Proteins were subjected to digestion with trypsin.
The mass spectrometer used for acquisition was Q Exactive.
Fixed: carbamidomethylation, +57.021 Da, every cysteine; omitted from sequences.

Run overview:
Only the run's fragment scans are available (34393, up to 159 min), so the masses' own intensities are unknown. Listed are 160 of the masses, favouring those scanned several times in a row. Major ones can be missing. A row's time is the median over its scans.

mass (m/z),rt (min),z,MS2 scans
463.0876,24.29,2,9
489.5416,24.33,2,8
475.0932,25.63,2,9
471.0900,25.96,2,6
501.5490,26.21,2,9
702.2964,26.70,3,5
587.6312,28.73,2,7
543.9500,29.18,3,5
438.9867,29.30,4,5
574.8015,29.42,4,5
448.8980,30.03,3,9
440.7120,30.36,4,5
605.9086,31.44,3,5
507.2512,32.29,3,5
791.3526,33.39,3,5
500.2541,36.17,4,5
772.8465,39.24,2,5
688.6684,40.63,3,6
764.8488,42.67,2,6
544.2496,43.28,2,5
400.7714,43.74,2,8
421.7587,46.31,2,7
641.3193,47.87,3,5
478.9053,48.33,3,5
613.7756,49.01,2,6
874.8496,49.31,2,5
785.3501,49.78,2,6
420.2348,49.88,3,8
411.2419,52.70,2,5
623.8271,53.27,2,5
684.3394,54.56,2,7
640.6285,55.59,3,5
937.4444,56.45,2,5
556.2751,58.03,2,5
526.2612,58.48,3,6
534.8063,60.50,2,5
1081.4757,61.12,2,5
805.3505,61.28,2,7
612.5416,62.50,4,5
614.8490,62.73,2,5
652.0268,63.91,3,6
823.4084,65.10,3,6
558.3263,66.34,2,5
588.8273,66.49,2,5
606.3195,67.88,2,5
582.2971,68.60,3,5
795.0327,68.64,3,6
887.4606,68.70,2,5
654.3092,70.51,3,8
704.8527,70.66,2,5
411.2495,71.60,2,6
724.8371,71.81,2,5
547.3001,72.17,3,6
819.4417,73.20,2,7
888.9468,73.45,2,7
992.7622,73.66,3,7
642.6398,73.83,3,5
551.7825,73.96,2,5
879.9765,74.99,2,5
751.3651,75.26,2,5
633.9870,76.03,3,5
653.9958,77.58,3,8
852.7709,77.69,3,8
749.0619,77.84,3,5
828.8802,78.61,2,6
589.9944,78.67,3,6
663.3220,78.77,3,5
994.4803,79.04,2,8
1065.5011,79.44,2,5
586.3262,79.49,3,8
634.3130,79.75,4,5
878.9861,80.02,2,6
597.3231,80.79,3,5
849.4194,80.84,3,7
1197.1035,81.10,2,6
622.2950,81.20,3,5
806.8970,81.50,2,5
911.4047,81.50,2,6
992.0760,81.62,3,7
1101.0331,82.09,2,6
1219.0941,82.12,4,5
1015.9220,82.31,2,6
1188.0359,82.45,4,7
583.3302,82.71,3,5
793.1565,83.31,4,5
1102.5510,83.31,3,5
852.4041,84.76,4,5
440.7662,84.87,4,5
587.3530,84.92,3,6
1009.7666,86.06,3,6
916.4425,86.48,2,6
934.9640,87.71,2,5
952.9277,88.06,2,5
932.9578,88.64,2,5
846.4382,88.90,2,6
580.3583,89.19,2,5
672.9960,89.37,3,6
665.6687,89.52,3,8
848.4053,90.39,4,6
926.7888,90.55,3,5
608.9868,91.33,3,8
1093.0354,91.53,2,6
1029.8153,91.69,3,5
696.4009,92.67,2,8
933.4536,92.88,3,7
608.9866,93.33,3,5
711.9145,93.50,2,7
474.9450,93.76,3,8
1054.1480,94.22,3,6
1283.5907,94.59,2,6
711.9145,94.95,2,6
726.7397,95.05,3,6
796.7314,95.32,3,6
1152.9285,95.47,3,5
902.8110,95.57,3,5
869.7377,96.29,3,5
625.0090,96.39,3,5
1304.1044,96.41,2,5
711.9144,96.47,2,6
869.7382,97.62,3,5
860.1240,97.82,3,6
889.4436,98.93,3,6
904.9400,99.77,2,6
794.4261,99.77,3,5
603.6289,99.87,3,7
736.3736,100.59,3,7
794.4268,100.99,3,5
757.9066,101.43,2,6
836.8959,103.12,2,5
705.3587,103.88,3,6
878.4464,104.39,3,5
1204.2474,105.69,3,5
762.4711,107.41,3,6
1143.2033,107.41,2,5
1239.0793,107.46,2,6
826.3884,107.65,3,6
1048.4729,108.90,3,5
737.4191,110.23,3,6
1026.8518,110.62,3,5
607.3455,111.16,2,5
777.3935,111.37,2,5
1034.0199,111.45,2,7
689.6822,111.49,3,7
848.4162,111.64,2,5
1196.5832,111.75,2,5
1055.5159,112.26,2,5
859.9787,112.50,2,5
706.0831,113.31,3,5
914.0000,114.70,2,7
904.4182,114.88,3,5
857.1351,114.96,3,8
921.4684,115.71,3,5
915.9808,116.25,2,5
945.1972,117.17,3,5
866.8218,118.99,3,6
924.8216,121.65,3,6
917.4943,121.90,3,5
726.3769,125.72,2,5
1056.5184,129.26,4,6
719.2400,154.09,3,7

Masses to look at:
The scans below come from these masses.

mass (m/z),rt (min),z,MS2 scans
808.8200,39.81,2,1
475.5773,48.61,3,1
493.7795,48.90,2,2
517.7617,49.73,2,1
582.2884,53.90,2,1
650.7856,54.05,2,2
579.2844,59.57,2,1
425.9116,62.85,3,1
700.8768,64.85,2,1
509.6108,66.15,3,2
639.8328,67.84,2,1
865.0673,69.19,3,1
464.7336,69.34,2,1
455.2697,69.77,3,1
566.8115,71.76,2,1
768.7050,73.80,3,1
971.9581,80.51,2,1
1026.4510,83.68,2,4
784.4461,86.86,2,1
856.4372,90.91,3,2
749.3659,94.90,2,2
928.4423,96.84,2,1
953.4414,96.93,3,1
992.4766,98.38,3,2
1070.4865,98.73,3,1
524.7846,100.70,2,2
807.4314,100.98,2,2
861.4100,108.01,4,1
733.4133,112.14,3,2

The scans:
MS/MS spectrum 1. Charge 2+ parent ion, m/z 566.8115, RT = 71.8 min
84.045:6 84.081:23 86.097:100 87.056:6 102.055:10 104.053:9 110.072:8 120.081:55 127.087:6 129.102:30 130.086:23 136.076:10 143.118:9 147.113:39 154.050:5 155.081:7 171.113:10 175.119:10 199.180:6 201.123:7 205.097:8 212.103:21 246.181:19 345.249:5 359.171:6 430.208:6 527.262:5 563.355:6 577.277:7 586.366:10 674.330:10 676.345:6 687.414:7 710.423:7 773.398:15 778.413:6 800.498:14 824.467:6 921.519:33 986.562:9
Ions assigned: {"147.113": "y1", "246.181": "y2", "345.249": "y3", "563.355": "y5", "710.423": "y6", "824.467": "y7", "921.519": "y8", "212.103": "b3", "129.102": "y1-18", "130.086": "y1-17", "87.056": "a2", "359.171": "PNF internal", "430.208": "PNFA internal", "527.262": "PPNFA internal", "577.277": "PNFAF internal", "674.330": "PPNFAF internal", "676.345": "PNFAFV internal", "84.081": "imm(K-17)", "120.081": "imm(F)"}
Putative IDs:
1) GGPPNFAFVVK (prob. 99%)

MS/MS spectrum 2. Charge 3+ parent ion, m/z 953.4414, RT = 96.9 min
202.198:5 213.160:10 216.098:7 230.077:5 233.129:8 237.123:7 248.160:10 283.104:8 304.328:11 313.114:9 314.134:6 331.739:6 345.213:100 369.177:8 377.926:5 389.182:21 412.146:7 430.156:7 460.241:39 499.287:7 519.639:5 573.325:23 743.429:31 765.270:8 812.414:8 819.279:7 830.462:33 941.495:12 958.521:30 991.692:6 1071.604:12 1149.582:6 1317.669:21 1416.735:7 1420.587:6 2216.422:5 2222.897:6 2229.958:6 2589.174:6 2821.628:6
Ions assigned: {"248.160": "y2", "345.213": "y3", "460.241": "y4", "573.325": "y5", "743.429": "y7", "830.462": "y8", "958.521": "y9", "1071.604": "y10", "1317.669": "y12", "1416.735": "y13", "430.156": "b4", "765.270": "b7", "941.495": "y9-17", "283.104": "b3-18", "412.146": "b4-18", "819.279": "b8-17", "216.098": "QS internal", "230.077": "ND internal", "314.134": "DPT internal"}
Putative IDs:
1) EGNEGYDALNDTYVDMIQSGIIDPTK (prob. 90%)

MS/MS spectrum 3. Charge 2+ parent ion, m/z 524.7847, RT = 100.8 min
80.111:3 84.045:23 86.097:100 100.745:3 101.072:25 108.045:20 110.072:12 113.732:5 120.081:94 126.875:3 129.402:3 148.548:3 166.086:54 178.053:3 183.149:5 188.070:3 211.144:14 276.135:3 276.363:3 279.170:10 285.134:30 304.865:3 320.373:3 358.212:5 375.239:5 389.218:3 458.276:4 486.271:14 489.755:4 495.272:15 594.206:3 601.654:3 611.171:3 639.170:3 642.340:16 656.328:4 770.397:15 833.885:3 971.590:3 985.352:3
Ions assigned: {"166.086": "y1", "279.170": "y2", "285.134": "b2", "495.272": "b4", "642.340": "b5", "770.397": "b6", "389.218": "y3-18", "183.149": "PL-28 internal", "211.144": "PL internal", "276.135": "FQ internal", "358.212": "PLF internal", "486.271": "PLFQ internal", "84.045": "imm(Q-17)", "86.097": "imm(L/I)", "101.072": "imm(Q)", "110.072": "imm(H)", "120.081": "imm(F)"}
Putative IDs:
1) FHPLFQLF (prob. 98%)

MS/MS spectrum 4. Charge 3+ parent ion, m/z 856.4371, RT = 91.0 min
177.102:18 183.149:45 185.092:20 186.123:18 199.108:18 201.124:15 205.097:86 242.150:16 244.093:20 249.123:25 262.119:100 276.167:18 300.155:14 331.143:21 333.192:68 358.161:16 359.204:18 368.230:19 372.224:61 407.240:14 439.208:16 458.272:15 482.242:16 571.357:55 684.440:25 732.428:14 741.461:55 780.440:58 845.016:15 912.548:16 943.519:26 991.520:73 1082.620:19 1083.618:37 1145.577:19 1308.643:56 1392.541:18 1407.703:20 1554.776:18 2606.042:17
Ions assigned: {"359.204": "y3", "458.272": "y4", "571.357": "y5", "684.440": "y6", "741.461": "y7", "943.519": "y9", "1145.577": "y11", "1308.643": "y12", "1407.703": "y13", "1554.776": "y14", "205.097": "b2", "262.119": "b3", "177.102": "a2", "185.092": "SP internal", "201.124": "VT internal", "249.123": "TF internal", "439.208": "PGHF internal"}
Putative IDs:
1) FGGVTFLPGHFVYSDSDGIIVSPR (prob. 99%)

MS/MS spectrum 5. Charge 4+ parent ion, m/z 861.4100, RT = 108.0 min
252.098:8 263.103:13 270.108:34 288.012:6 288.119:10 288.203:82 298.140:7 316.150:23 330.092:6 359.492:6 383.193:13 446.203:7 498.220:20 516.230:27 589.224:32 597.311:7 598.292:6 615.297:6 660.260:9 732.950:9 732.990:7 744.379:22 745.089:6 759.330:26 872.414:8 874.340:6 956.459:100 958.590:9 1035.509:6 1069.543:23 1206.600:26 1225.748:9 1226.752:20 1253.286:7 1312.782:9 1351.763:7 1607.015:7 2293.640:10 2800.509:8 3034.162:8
Ions assigned: {"288.203": "y2", "597.311": "y5", "744.379": "y6", "956.459": "y8", "1069.543": "y9", "1206.600": "y10", "288.119": "b3", "516.230": "b5", "615.297": "b6", "270.108": "b3-18", "383.193": "b4-18", "498.220": "b5-18", "263.103": "FD internal", "298.140": "SID-18 internal", "316.150": "SID internal"}
Putative IDs:
1) EASIDVPNGGFDAVICLGN(deam)SFAHLPDFHGDLR as its M+1 isotope (prob. 45%)
2) EASIDVPN(deam)GGFDAVICLGNSFAHLPDFHGDLR as its M+1 isotope (prob. 40%)

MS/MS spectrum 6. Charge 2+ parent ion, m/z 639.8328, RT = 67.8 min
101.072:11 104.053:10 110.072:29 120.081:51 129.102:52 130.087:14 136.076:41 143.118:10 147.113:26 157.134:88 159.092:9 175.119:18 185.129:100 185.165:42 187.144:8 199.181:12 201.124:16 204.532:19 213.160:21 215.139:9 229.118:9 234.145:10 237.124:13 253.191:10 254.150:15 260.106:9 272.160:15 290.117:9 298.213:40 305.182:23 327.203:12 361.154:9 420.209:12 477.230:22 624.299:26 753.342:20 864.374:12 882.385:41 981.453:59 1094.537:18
Ions assigned: {"147.113": "y1", "234.145": "y2", "305.182": "y3", "420.209": "y4", "477.230": "y5", "624.299": "y6", "753.342": "y7", "882.385": "y8", "981.453": "y9", "1094.537": "y10", "185.129": "b2", "298.213": "b3", "129.102": "y1-18", "130.087": "y1-17", "864.374": "y8-18", "157.134": "a2", "185.165": "IV-28 internal", "201.124": "VE-28 internal", "213.160": "IV internal", "229.118": "VE internal", "120.081": "imm(F)"}
Putative IDs:
1) ALIVEEFGDASK (prob. 99%)

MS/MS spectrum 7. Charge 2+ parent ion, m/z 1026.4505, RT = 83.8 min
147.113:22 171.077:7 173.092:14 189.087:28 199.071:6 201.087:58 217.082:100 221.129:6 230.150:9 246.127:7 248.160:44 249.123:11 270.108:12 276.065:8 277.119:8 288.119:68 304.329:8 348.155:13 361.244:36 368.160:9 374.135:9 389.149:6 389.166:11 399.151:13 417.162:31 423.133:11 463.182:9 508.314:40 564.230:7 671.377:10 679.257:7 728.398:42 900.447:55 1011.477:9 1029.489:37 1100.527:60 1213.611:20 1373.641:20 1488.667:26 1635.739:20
Ions assigned: {"147.113": "y1", "248.160": "y2", "361.244": "y3", "508.314": "y4", "671.377": "y5", "728.398": "y6", "900.447": "y8", "1029.489": "y9", "1100.527": "y10", "1213.611": "y11", "1373.641": "y12", "1488.667": "y13", "1635.739": "y14", "217.082": "b2", "288.119": "b3", "417.162": "b4", "564.230": "b5", "679.257": "b6", "230.150": "y2-18", "1011.477": "y9-18", "199.071": "b2-18", "270.108": "b3-18", "399.151": "b4-18", "189.087": "a2", "389.166": "a4", "173.092": "EA-28 internal", "201.087": "EA internal", "249.123": "EF-28 internal", "276.065": "DC internal", "277.119": "EF internal", "348.155": "AEF internal", "368.160": "GYF internal", "389.149": "DCL internal", "423.133": "FDC internal", "463.182": "AEFD internal"}
Putative IDs:
1) SEAEFDCLAEGDGYFLTK (prob. 99%)

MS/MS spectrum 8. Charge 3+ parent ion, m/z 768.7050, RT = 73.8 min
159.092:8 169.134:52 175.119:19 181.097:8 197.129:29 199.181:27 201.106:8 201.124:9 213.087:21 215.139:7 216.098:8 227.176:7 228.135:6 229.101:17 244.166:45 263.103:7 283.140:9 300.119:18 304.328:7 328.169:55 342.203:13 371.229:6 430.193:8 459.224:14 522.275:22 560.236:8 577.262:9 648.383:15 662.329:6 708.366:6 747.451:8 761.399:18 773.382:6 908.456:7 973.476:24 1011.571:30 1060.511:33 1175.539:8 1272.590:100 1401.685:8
Ions assigned: {"175.119": "y1", "662.329": "y5", "761.399": "y6", "973.476": "y8", "1060.511": "y9", "1175.539": "y10", "1272.590": "y11", "229.101": "b2", "328.169": "b3", "201.106": "a2", "169.134": "PV-28 internal", "197.129": "PV internal", "213.087": "PD internal", "216.098": "TN internal", "228.135": "NI internal", "263.103": "FD internal", "300.119": "PDS internal", "430.193": "DTNV internal", "459.224": "PVFD internal"}
Putative IDs:
1) MPVFDTNVKPDSPDVMENIR (prob. 90%)

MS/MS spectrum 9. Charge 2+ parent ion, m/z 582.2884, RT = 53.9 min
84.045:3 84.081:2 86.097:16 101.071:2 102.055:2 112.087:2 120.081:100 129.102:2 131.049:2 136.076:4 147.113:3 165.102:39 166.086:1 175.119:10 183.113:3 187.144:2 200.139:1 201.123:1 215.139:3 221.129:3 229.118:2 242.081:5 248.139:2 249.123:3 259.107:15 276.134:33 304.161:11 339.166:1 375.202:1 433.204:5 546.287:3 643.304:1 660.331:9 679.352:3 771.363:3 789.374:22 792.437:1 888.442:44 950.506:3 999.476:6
Ions assigned: nothing assigned
Putative IDs: not identified

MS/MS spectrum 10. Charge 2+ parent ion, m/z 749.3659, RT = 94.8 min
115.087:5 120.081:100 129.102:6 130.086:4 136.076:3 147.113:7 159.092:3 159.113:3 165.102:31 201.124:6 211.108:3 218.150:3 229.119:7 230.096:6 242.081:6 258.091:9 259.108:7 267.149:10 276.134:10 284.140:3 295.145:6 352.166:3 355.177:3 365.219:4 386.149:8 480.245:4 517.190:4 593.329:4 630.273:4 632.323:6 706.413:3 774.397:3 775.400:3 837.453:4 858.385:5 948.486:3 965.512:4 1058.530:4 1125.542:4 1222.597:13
Ions assigned: {"147.113": "y1", "218.150": "y2", "365.219": "y3", "480.245": "y4", "593.329": "y5", "706.413": "y6", "837.453": "y7", "965.512": "y8", "1125.542": "y9", "1222.597": "y10", "276.134": "b2", "129.102": "y1-18", "130.086": "y1-17", "201.124": "y2-17", "948.486": "y8-17", "259.108": "b2-17", "355.177": "b3-18", "229.119": "LD internal", "230.096": "PC-28 internal", "258.091": "PC internal", "386.149": "QPC internal", "517.190": "PCQM internal", "630.273": "PCQML internal", "120.081": "imm(F)"}
Putative IDs:
1) FQPCQMLLDFAK (prob. 99%)

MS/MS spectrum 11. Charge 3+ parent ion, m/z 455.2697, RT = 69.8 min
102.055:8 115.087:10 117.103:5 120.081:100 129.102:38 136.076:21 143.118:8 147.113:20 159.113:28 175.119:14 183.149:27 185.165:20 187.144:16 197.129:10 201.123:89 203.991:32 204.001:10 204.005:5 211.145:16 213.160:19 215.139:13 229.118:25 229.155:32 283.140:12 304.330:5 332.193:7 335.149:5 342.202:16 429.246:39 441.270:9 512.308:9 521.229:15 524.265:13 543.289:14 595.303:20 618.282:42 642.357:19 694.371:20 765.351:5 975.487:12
Ions assigned: {"147.113": "y1", "332.193": "y3", "429.246": "y4", "543.289": "y5", "642.357": "y6", "229.118": "b2", "342.202": "b3", "441.270": "b4", "512.308": "b5", "129.102": "y1-18", "201.123": "a2", "283.140": "PGQ internal"}
Putative IDs:
1) DILVAPIVNPGQK (prob. 99%)

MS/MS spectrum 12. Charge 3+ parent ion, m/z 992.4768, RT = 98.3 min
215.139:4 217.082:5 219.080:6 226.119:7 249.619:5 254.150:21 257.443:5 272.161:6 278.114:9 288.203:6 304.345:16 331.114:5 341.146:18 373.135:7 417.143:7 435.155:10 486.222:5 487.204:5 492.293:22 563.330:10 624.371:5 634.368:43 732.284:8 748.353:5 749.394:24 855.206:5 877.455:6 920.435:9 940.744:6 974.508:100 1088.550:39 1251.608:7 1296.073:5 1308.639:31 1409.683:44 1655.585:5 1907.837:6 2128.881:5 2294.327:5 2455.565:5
Ions assigned: {"288.203": "y2", "492.293": "y4", "563.330": "y5", "634.368": "y6", "749.394": "y7", "877.455": "y8", "974.508": "y9", "1088.550": "y10", "1251.608": "y11", "1308.639": "y12", "1409.683": "y13", "272.161": "b3", "920.435": "b8", "254.150": "b3-18", "215.139": "TI internal", "217.082": "DT internal", "219.080": "SM internal", "226.119": "PQ internal", "278.114": "YN internal", "341.146": "PQD internal", "373.135": "NEE internal", "435.155": "SMDT internal", "486.222": "NEEL internal"}
Putative IDs:
1) ASLYNEELVSMDTITGYNPQDAAGFIR (prob. 99%)

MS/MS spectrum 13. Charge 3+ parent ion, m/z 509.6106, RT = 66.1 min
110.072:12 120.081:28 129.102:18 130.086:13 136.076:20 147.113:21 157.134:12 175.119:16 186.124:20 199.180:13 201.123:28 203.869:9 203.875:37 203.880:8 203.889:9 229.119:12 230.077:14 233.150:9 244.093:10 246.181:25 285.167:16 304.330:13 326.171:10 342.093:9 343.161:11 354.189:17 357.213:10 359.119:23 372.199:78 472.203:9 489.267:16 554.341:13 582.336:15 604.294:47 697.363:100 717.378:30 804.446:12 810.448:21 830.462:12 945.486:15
Ions assigned: {"147.113": "y1", "246.181": "y2", "489.267": "y4", "604.294": "y5", "717.378": "y6", "830.462": "y7", "945.486": "y8", "285.167": "b2", "372.199": "b3", "582.336": "b5", "697.363": "b6", "810.448": "b7", "129.102": "y1-18", "130.086": "y1-17", "357.213": "y3-18", "354.189": "b3-18", "554.341": "a5", "201.123": "ID-28 internal", "229.119": "ID internal", "230.077": "DN internal", "244.093": "NE internal", "326.171": "PID internal", "343.161": "IDN internal", "359.119": "DNE internal", "472.203": "IDNE internal"}
Putative IDs:
1) RQSPIDLIDNEVK (prob. 99%)

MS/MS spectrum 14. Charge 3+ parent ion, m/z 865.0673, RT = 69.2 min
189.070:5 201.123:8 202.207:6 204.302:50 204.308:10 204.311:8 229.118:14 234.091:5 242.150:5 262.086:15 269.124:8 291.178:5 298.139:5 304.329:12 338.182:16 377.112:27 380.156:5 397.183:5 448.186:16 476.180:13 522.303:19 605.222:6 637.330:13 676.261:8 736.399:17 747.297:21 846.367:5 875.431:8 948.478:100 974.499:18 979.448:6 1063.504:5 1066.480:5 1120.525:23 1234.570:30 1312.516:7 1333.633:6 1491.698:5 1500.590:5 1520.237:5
Ions assigned: {"338.182": "y2", "522.303": "y4", "637.330": "y5", "736.399": "y6", "948.478": "y8", "1063.504": "y9", "1120.525": "y10", "1234.570": "y11", "1333.633": "y12", "1491.698": "y14", "262.086": "b2", "377.112": "b3", "476.180": "b4", "605.222": "b5", "676.261": "b6", "747.297": "b7", "846.367": "b8", "234.091": "a2", "448.186": "a4", "201.123": "TV internal", "229.118": "VE internal", "242.150": "AAV internal"}
Putative IDs:
1) CTDVEAAVQQGTVNGDPDVDAIYR (prob. 99%)

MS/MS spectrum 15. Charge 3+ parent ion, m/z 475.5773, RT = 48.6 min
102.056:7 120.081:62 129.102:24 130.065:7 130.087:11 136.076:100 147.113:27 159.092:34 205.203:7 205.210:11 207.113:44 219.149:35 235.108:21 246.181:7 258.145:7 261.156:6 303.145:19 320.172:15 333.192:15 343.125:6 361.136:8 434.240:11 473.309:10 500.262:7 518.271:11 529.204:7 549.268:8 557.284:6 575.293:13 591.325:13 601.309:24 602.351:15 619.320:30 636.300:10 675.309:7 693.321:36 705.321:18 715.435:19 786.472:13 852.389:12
Ions assigned: {"147.113": "y1", "333.192": "y2", "434.240": "y3", "549.268": "y4", "636.300": "y5", "693.321": "y6", "320.172": "b2", "518.271": "b4", "619.320": "b5", "129.102": "y1-18", "130.087": "y1-17", "675.309": "y6-18", "303.145": "b2-17", "500.262": "b4-18", "601.309": "b5-18", "591.325": "a5", "258.145": "LGS internal", "361.136": "GSDT internal", "136.076": "imm(Y)", "159.092": "imm(W)"}
Putative IDs:
1) YRPTTLGSDTWK (prob. 99%)

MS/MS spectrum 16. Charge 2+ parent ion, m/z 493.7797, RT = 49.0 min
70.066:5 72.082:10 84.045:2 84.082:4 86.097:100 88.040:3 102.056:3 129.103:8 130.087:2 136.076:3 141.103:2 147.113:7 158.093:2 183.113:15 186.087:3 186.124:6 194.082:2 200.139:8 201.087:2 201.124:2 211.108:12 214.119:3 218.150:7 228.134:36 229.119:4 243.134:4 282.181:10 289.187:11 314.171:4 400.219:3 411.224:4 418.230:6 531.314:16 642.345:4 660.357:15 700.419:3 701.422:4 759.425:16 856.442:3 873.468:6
Ions assigned: {"147.113": "y1", "218.150": "y2", "289.187": "y3", "418.230": "y4", "531.314": "y5", "660.357": "y6", "759.425": "y7", "873.468": "y8", "228.134": "b2", "129.103": "y1-18", "130.087": "y1-17", "201.124": "y2-17", "400.219": "y4-18", "642.345": "y6-18", "856.442": "y8-17", "211.108": "b2-17", "200.139": "a2", "186.124": "NV-28 internal", "201.087": "EA internal", "214.119": "NV internal", "229.119": "VE internal", "243.134": "EL internal", "314.171": "LEA internal", "72.082": "imm(V)", "84.045": "imm(E-18)", "84.082": "imm(K-17)", "86.097": "imm(L/I)", "102.056": "imm(E)"}
Putative IDs:
1) LNVELEAAK (prob. 99%)

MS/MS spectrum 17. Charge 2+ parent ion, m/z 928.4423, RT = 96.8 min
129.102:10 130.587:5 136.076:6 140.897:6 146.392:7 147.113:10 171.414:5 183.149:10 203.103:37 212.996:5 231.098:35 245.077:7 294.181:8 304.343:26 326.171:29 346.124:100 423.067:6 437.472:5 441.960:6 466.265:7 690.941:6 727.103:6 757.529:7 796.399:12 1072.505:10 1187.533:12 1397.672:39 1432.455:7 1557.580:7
Ions assigned: {"147.113": "y1", "294.181": "y2", "466.265": "y4", "796.399": "y7", "1072.505": "y9", "1187.533": "y10", "1397.672": "y12", "231.098": "b2", "346.124": "b3", "129.102": "y1-18", "203.103": "a2", "245.077": "ED internal", "326.171": "DLP internal"}
Putative IDs:
1) TEDLPLDFEGSWTAFK (prob. 99%)

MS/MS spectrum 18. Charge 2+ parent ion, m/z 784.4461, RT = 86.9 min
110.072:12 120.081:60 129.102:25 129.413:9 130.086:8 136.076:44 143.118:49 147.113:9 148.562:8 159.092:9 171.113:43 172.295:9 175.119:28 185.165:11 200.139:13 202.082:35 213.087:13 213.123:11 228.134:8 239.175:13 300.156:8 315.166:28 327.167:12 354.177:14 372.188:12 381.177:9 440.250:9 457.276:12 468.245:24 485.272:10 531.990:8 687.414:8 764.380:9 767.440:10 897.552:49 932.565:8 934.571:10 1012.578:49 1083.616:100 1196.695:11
Ions assigned: {"175.119": "y1", "687.414": "y6", "897.552": "y8", "1012.578": "y9", "1083.616": "y10", "1196.695": "y11", "171.113": "b2", "372.188": "b4", "485.272": "b5", "767.440": "y7-17", "354.177": "b4-18", "468.245": "b5-17", "143.118": "a2", "457.276": "a5", "200.139": "NI-28 internal", "202.082": "SN internal", "228.134": "NI internal", "300.156": "IAD internal", "315.166": "LSN internal"}
Putative IDs:
1) GLSNIADIPGLTQLR (prob. 99%)

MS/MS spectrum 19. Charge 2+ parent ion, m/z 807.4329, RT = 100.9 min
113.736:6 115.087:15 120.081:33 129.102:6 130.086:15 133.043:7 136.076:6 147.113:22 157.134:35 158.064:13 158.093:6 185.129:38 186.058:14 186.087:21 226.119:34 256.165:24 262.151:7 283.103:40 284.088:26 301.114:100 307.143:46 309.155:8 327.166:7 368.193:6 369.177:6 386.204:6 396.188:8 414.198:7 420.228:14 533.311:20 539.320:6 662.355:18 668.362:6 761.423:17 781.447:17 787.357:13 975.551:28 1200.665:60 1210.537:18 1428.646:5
Ions assigned: {"147.113": "y1", "307.143": "y2", "420.228": "y3", "533.311": "y4", "662.355": "y5", "761.423": "y6", "975.551": "y8", "1200.665": "y10", "186.087": "b2", "301.114": "b3", "414.198": "b4", "129.102": "y1-18", "130.086": "y1-17", "283.103": "b3-18", "284.088": "b3-17", "396.188": "b4-18", "158.093": "a2", "386.204": "a4", "226.119": "PQ internal", "309.155": "PQT-18 internal", "327.166": "PQT internal", "539.320": "PQTLV internal", "668.362": "PQTLVE internal", "133.043": "imm(C(cam))"}
Putative IDs:
1) QGDLPQTLVELLCK (prob. 99%)

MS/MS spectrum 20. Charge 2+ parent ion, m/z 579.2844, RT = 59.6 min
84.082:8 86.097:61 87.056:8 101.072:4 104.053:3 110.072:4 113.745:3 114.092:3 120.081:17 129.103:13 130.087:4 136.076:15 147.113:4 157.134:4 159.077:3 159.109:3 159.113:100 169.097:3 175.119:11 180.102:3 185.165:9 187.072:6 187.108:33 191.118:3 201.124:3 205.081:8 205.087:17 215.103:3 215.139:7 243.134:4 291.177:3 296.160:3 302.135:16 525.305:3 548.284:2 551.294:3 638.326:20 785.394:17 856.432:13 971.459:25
Ions assigned: {"175.119": "y1", "551.294": "y4", "638.326": "y5", "785.394": "y6", "856.432": "y7", "971.459": "y8", "187.108": "b2", "302.135": "b3", "169.097": "b2-18", "159.113": "a2", "159.077": "DA-28 internal", "187.072": "DA internal", "215.103": "VD internal", "87.056": "imm(N)", "120.081": "imm(F)", "136.076": "imm(Y)"}
Putative IDs:
1) SVDAFSNYVR (prob. 99%)

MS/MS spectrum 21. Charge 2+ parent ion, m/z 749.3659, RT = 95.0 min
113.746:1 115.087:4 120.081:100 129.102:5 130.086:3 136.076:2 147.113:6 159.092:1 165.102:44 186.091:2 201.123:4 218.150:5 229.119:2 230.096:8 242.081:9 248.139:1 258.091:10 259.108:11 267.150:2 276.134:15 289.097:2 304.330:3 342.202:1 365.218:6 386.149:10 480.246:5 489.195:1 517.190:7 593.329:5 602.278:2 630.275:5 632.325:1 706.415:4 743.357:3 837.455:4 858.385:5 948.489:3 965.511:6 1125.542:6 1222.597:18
Same precursor as scan 10 and at about the same time. Recurring here: scan 10's y3, y4, y5, y6, y7, y8, y9 and y10.
Ions assigned: {"147.113": "y1", "218.150": "y2", "365.218": "y3", "480.246": "y4", "593.329": "y5", "706.415": "y6", "837.455": "y7", "965.511": "y8", "1125.542": "y9", "1222.597": "y10", "276.134": "b2", "129.102": "y1-18", "130.086": "y1-17", "201.123": "y2-17", "948.489": "y8-17", "259.108": "b2-17", "248.139": "a2", "229.119": "LD internal", "230.096": "PC-28 internal", "258.091": "PC internal", "289.097": "CQ internal", "342.202": "LLD internal", "386.149": "QPC internal", "517.190": "PCQM internal", "630.275": "PCQML internal", "743.357": "PCQMLL internal", "120.081": "imm(F)"}
Putative IDs:
1) FQPCQMLLDFAK (prob. 99%)

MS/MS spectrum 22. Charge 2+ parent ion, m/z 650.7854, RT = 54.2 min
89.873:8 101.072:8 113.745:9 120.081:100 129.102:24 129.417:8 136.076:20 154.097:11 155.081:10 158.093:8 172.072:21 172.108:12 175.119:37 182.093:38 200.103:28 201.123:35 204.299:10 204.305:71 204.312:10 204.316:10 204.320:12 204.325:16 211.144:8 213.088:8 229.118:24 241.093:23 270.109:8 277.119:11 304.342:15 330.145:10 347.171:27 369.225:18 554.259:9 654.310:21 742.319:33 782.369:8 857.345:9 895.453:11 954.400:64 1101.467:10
Ions assigned: {"175.119": "y1", "554.259": "y4", "742.319": "y6", "857.345": "y7", "954.400": "y8", "1101.467": "y9", "200.103": "b2", "347.171": "b3", "158.093": "y1-17", "182.093": "b2-18", "330.145": "b3-17", "101.072": "a1", "172.108": "a2", "213.088": "PD internal", "270.109": "PDG internal", "120.081": "imm(F)", "136.076": "imm(Y)"}
Putative IDs:
1) QAFPDGMSYER (prob. 50%)
2) QAFPDGM(ox)SFER (prob. 50%)
Different peptides fit this precursor.

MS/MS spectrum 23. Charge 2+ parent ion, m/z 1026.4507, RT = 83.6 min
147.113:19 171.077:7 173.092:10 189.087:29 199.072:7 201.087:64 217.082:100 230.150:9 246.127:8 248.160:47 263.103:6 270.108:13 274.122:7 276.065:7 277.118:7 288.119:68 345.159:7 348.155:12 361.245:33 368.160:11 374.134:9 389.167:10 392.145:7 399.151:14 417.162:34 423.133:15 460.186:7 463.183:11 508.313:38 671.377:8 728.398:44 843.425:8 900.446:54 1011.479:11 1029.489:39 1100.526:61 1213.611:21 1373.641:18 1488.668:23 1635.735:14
Same precursor as scan 7 and at about the same time. Shared peaks include that scan's y6, y8, y9, y10, y11, y12, y13 and y14.
Ions assigned: {"147.113": "y1", "248.160": "y2", "361.245": "y3", "508.313": "y4", "671.377": "y5", "728.398": "y6", "843.425": "y7", "900.446": "y8", "1029.489": "y9", "1100.526": "y10", "1213.611": "y11", "1373.641": "y12", "1488.668": "y13", "1635.735": "y14", "217.082": "b2", "288.119": "b3", "417.162": "b4", "230.150": "y2-18", "1011.479": "y9-18", "199.072": "b2-18", "270.108": "b3-18", "399.151": "b4-18", "189.087": "a2", "389.167": "a4", "173.092": "EA-28 internal", "201.087": "EA internal", "246.127": "CL-28 internal", "263.103": "FD internal", "274.122": "CL internal", "276.065": "DC internal", "277.118": "EF internal", "345.159": "CLA internal", "348.155": "AEF internal", "368.160": "GYF internal", "374.134": "EFD-18 internal", "392.145": "EFD internal", "423.133": "FDC internal", "460.186": "DCLA internal", "463.183": "AEFD internal"}
Putative IDs:
1) SEAEFDCLAEGDGYFLTK (prob. 99%)

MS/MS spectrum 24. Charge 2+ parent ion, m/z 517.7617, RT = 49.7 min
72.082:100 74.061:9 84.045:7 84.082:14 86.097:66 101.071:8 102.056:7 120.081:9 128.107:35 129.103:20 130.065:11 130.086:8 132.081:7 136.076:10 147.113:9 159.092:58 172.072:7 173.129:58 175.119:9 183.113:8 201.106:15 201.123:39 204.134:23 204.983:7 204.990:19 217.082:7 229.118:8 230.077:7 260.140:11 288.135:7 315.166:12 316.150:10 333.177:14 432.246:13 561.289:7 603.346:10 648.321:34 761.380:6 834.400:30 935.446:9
Ions assigned: {"147.113": "y1", "204.134": "y2", "333.177": "y3", "432.246": "y4", "561.289": "y5", "648.321": "y6", "834.400": "y7", "935.446": "y8", "201.123": "b2", "129.103": "y1-18", "130.086": "y1-17", "315.166": "y3-18", "316.150": "y3-17", "183.113": "b2-18", "173.129": "a2", "217.082": "SE internal", "229.118": "EV internal", "260.140": "TW-28 internal", "288.135": "TW internal", "72.082": "imm(V)", "74.061": "imm(T)", "84.045": "imm(E-18)", "84.082": "imm(K-17)", "102.056": "imm(E)", "159.092": "imm(W)"}
Putative IDs:
1) VTWSEVEGK (prob. 99%)

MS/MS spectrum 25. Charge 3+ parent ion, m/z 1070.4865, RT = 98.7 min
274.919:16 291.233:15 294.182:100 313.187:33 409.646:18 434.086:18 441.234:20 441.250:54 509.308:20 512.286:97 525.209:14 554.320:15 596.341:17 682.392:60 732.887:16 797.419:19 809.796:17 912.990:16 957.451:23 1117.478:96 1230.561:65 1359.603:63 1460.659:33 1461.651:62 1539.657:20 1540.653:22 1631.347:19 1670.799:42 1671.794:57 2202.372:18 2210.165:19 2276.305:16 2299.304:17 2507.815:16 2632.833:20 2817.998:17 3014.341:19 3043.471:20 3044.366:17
Ions assigned: {"294.182": "y2", "441.250": "y3", "512.286": "y4", "313.187": "y5^2+", "682.392": "y6", "797.419": "y7", "957.451": "y8", "1117.478": "y9", "1230.561": "y10", "1359.603": "y11", "1460.659": "y12", "1670.799": "y14", "596.341": "b6", "1539.657": "b14", "441.234": "PLTE internal", "509.308": "PSKPV internal", "554.320": "PLTEL internal", "1540.653": "b14 13C", "1671.794": "y14 13C"}
Putative IDs:
1) SPSKPVCCGTTSYNPLTELCCDGIAFFK (prob. 90%)

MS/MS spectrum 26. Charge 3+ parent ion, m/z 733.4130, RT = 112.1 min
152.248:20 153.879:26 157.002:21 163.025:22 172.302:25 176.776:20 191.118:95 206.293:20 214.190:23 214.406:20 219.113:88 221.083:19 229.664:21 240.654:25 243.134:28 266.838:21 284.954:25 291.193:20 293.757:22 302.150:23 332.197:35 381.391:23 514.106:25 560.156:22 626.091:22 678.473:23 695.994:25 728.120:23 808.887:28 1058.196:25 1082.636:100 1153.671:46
Ions assigned: {"1082.636": "y9", "1153.671": "y10", "219.113": "b2", "332.197": "b3", "191.118": "a2"}
Putative IDs:
1) FALEGLTEAIAPTLLHFNIK (prob. 60%)

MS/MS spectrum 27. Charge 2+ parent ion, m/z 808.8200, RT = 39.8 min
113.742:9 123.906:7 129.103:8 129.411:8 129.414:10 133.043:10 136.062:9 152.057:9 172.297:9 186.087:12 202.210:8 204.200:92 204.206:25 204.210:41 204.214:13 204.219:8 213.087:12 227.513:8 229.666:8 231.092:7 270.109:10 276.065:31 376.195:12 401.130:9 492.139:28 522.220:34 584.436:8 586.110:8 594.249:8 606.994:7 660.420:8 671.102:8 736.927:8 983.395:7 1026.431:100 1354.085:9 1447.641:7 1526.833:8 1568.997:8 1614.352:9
Ions assigned: {"376.195": "y4", "1026.431": "y9", "492.139": "b4", "133.043": "imm(C(cam))"}
Putative IDs:
1) TDCDVPEYCTGGSR (prob. 60%)

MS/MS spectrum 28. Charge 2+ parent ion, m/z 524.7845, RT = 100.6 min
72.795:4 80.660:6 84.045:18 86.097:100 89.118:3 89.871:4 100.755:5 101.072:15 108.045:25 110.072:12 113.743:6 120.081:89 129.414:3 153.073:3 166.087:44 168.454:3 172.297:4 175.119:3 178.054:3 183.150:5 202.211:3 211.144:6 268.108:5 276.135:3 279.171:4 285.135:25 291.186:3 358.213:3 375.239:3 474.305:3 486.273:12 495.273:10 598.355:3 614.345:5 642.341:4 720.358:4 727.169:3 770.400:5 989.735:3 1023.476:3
The same precursor as scan 3 and at about the same time. The peaks in common include scan 3's b2, b4, b5, b6, y1 and y2.
Ions assigned: {"166.087": "y1", "279.171": "y2", "285.135": "b2", "495.273": "b4", "642.341": "b5", "770.400": "b6", "614.345": "a5", "183.150": "PL-28 internal", "211.144": "PL internal", "276.135": "FQ internal", "358.213": "PLF internal", "486.273": "PLFQ internal", "84.045": "imm(Q-17)", "86.097": "imm(L/I)", "101.072": "imm(Q)", "110.072": "imm(H)", "120.081": "imm(F)"}
Putative IDs:
1) FHPLFQLF (prob. 98%)

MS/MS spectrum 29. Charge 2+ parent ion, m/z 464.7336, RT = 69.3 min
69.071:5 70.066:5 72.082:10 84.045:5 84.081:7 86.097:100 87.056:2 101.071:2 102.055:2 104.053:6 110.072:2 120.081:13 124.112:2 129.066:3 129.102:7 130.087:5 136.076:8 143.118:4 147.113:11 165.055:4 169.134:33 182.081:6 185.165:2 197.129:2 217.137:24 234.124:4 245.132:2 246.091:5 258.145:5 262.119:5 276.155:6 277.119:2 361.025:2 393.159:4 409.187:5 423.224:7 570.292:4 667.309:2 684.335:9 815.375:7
Ions assigned: {"147.113": "y1", "276.155": "y2", "423.224": "y3", "570.292": "y4", "684.335": "y5", "815.375": "y6", "245.132": "b2", "129.102": "y1-18", "130.087": "y1-17", "258.145": "y2-18", "667.309": "y5-17", "217.137": "a2", "234.124": "NF-28 internal", "246.091": "MN internal", "262.119": "NF internal", "277.119": "FE internal", "393.159": "MNF internal", "409.187": "NFF internal", "84.045": "imm(E-18)", "84.081": "imm(K-17)", "86.097": "imm(L/I)", "87.056": "imm(N)", "102.055": "imm(E)", "104.053": "imm(M)", "120.081": "imm(F)"}
Putative IDs:
1) IMNFFEK (prob. 99%)

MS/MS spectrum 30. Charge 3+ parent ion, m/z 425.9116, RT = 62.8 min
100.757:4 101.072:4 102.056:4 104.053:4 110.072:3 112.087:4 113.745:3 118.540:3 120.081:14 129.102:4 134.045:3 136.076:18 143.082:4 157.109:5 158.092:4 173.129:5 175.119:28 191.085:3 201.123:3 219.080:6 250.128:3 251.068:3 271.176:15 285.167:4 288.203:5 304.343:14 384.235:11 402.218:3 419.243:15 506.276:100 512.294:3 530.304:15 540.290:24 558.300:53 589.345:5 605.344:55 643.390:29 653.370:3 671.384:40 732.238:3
Ions assigned: {"175.119": "y1", "288.203": "y2", "419.243": "y3", "506.276": "y4", "605.344": "y5", "285.167": "b2", "384.235": "b3", "558.300": "b5", "671.384": "b6", "157.109": "y1-18", "158.092": "y1-17", "271.176": "y2-17", "402.218": "y3-17", "540.290": "b5-18", "653.370": "b6-18", "530.304": "a5", "643.390": "a6", "173.129": "SI-28 internal", "191.085": "SM-28 internal", "201.123": "SI internal", "219.080": "SM internal", "101.072": "imm(Q)", "104.053": "imm(M)", "112.087": "imm(R-17)"}
Putative IDs:
1) RQVSSIVSMLR (prob. 99%)

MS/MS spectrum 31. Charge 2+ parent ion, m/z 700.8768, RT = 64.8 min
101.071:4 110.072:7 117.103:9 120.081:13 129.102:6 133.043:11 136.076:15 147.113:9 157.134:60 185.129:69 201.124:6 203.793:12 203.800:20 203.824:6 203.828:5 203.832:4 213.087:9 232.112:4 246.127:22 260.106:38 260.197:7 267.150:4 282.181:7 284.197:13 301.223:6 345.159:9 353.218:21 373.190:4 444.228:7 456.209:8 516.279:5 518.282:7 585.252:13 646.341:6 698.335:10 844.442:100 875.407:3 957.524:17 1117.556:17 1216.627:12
Ions assigned: {"147.113": "y1", "260.197": "y2", "518.282": "y4", "646.341": "y5", "844.442": "y7", "957.524": "y8", "1117.556": "y9", "1216.627": "y10", "185.129": "b2", "284.197": "b3", "444.228": "b4", "129.102": "y1-18", "157.134": "a2", "232.112": "VC-28 internal", "260.106": "VC internal", "373.190": "IVC internal", "456.209": "PTQE internal", "585.252": "PTQEE internal", "698.335": "PTQEEL internal", "101.071": "imm(Q)", "133.043": "imm(C(cam))"}
Putative IDs:
1) AIVCIPTQEELK (prob. 99%)

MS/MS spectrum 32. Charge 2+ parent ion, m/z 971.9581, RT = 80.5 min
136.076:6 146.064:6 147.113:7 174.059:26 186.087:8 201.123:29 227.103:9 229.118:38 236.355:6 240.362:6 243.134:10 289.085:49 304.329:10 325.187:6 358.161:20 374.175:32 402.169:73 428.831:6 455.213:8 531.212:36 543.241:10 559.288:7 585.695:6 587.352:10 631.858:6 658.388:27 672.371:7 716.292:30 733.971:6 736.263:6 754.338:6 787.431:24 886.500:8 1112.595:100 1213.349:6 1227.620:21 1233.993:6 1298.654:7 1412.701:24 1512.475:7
Ions assigned: {"147.113": "y1", "587.352": "y6", "658.388": "y7", "787.431": "y8", "886.500": "y9", "1112.595": "y11", "1227.620": "y12", "1298.654": "y13", "1412.701": "y14", "174.059": "b1", "289.085": "b2", "402.169": "b3", "531.212": "b4", "716.292": "b6", "146.064": "a1", "374.175": "a3", "186.087": "NA internal", "201.123": "DL-28 internal", "227.103": "PE internal", "229.118": "DL internal", "243.134": "LE internal", "358.161": "DLE internal", "455.213": "PEVE internal"}
Putative IDs:
1) (ac)-MDLENADPEVEAGGNVLK (prob. 99%)

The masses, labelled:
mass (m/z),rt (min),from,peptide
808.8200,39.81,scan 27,TDCDVPEYCTGGSR (uncertain)
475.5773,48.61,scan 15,YRPTTLGSDTWK
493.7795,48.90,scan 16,LNVELEAAK
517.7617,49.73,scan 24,VTWSEVEGK
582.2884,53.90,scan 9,unassigned
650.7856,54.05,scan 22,QAFPDGMSYER (only a guess)
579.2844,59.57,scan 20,SVDAFSNYVR
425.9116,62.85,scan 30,RQVSSIVSMLR
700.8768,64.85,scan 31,AIVCIPTQEELK
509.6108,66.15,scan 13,RQSPIDLIDNEVK
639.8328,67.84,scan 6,ALIVEEFGDASK
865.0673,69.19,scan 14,CTDVEAAVQQGTVNGDPDVDAIYR
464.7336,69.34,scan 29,IMNFFEK
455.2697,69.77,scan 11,DILVAPIVNPGQK
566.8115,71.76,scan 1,GGPPNFAFVVK
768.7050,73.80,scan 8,MPVFDTNVKPDSPDVMENIR
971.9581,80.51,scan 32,(ac)-MDLENADPEVEAGGNVLK
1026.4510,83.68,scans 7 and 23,SEAEFDCLAEGDGYFLTK
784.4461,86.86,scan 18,GLSNIADIPGLTQLR
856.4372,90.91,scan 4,FGGVTFLPGHFVYSDSDGIIVSPR
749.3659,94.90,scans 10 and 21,FQPCQMLLDFAK
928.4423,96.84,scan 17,TEDLPLDFEGSWTAFK
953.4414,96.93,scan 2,EGNEGYDALNDTYVDMIQSGIIDPTK
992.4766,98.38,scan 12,ASLYNEELVSMDTITGYNPQDAAGFIR
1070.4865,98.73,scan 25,SPSKPVCCGTTSYNPLTELCCDGIAFFK
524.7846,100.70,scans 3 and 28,FHPLFQLF
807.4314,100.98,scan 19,QGDLPQTLVELLCK
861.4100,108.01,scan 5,EASIDVPNGGFDAVICLGN(deam)SFAHLPDFHGDLR as its M+1 isotope (uncertain)
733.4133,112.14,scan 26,FALEGLTEAIAPTLLHFNIK (uncertain)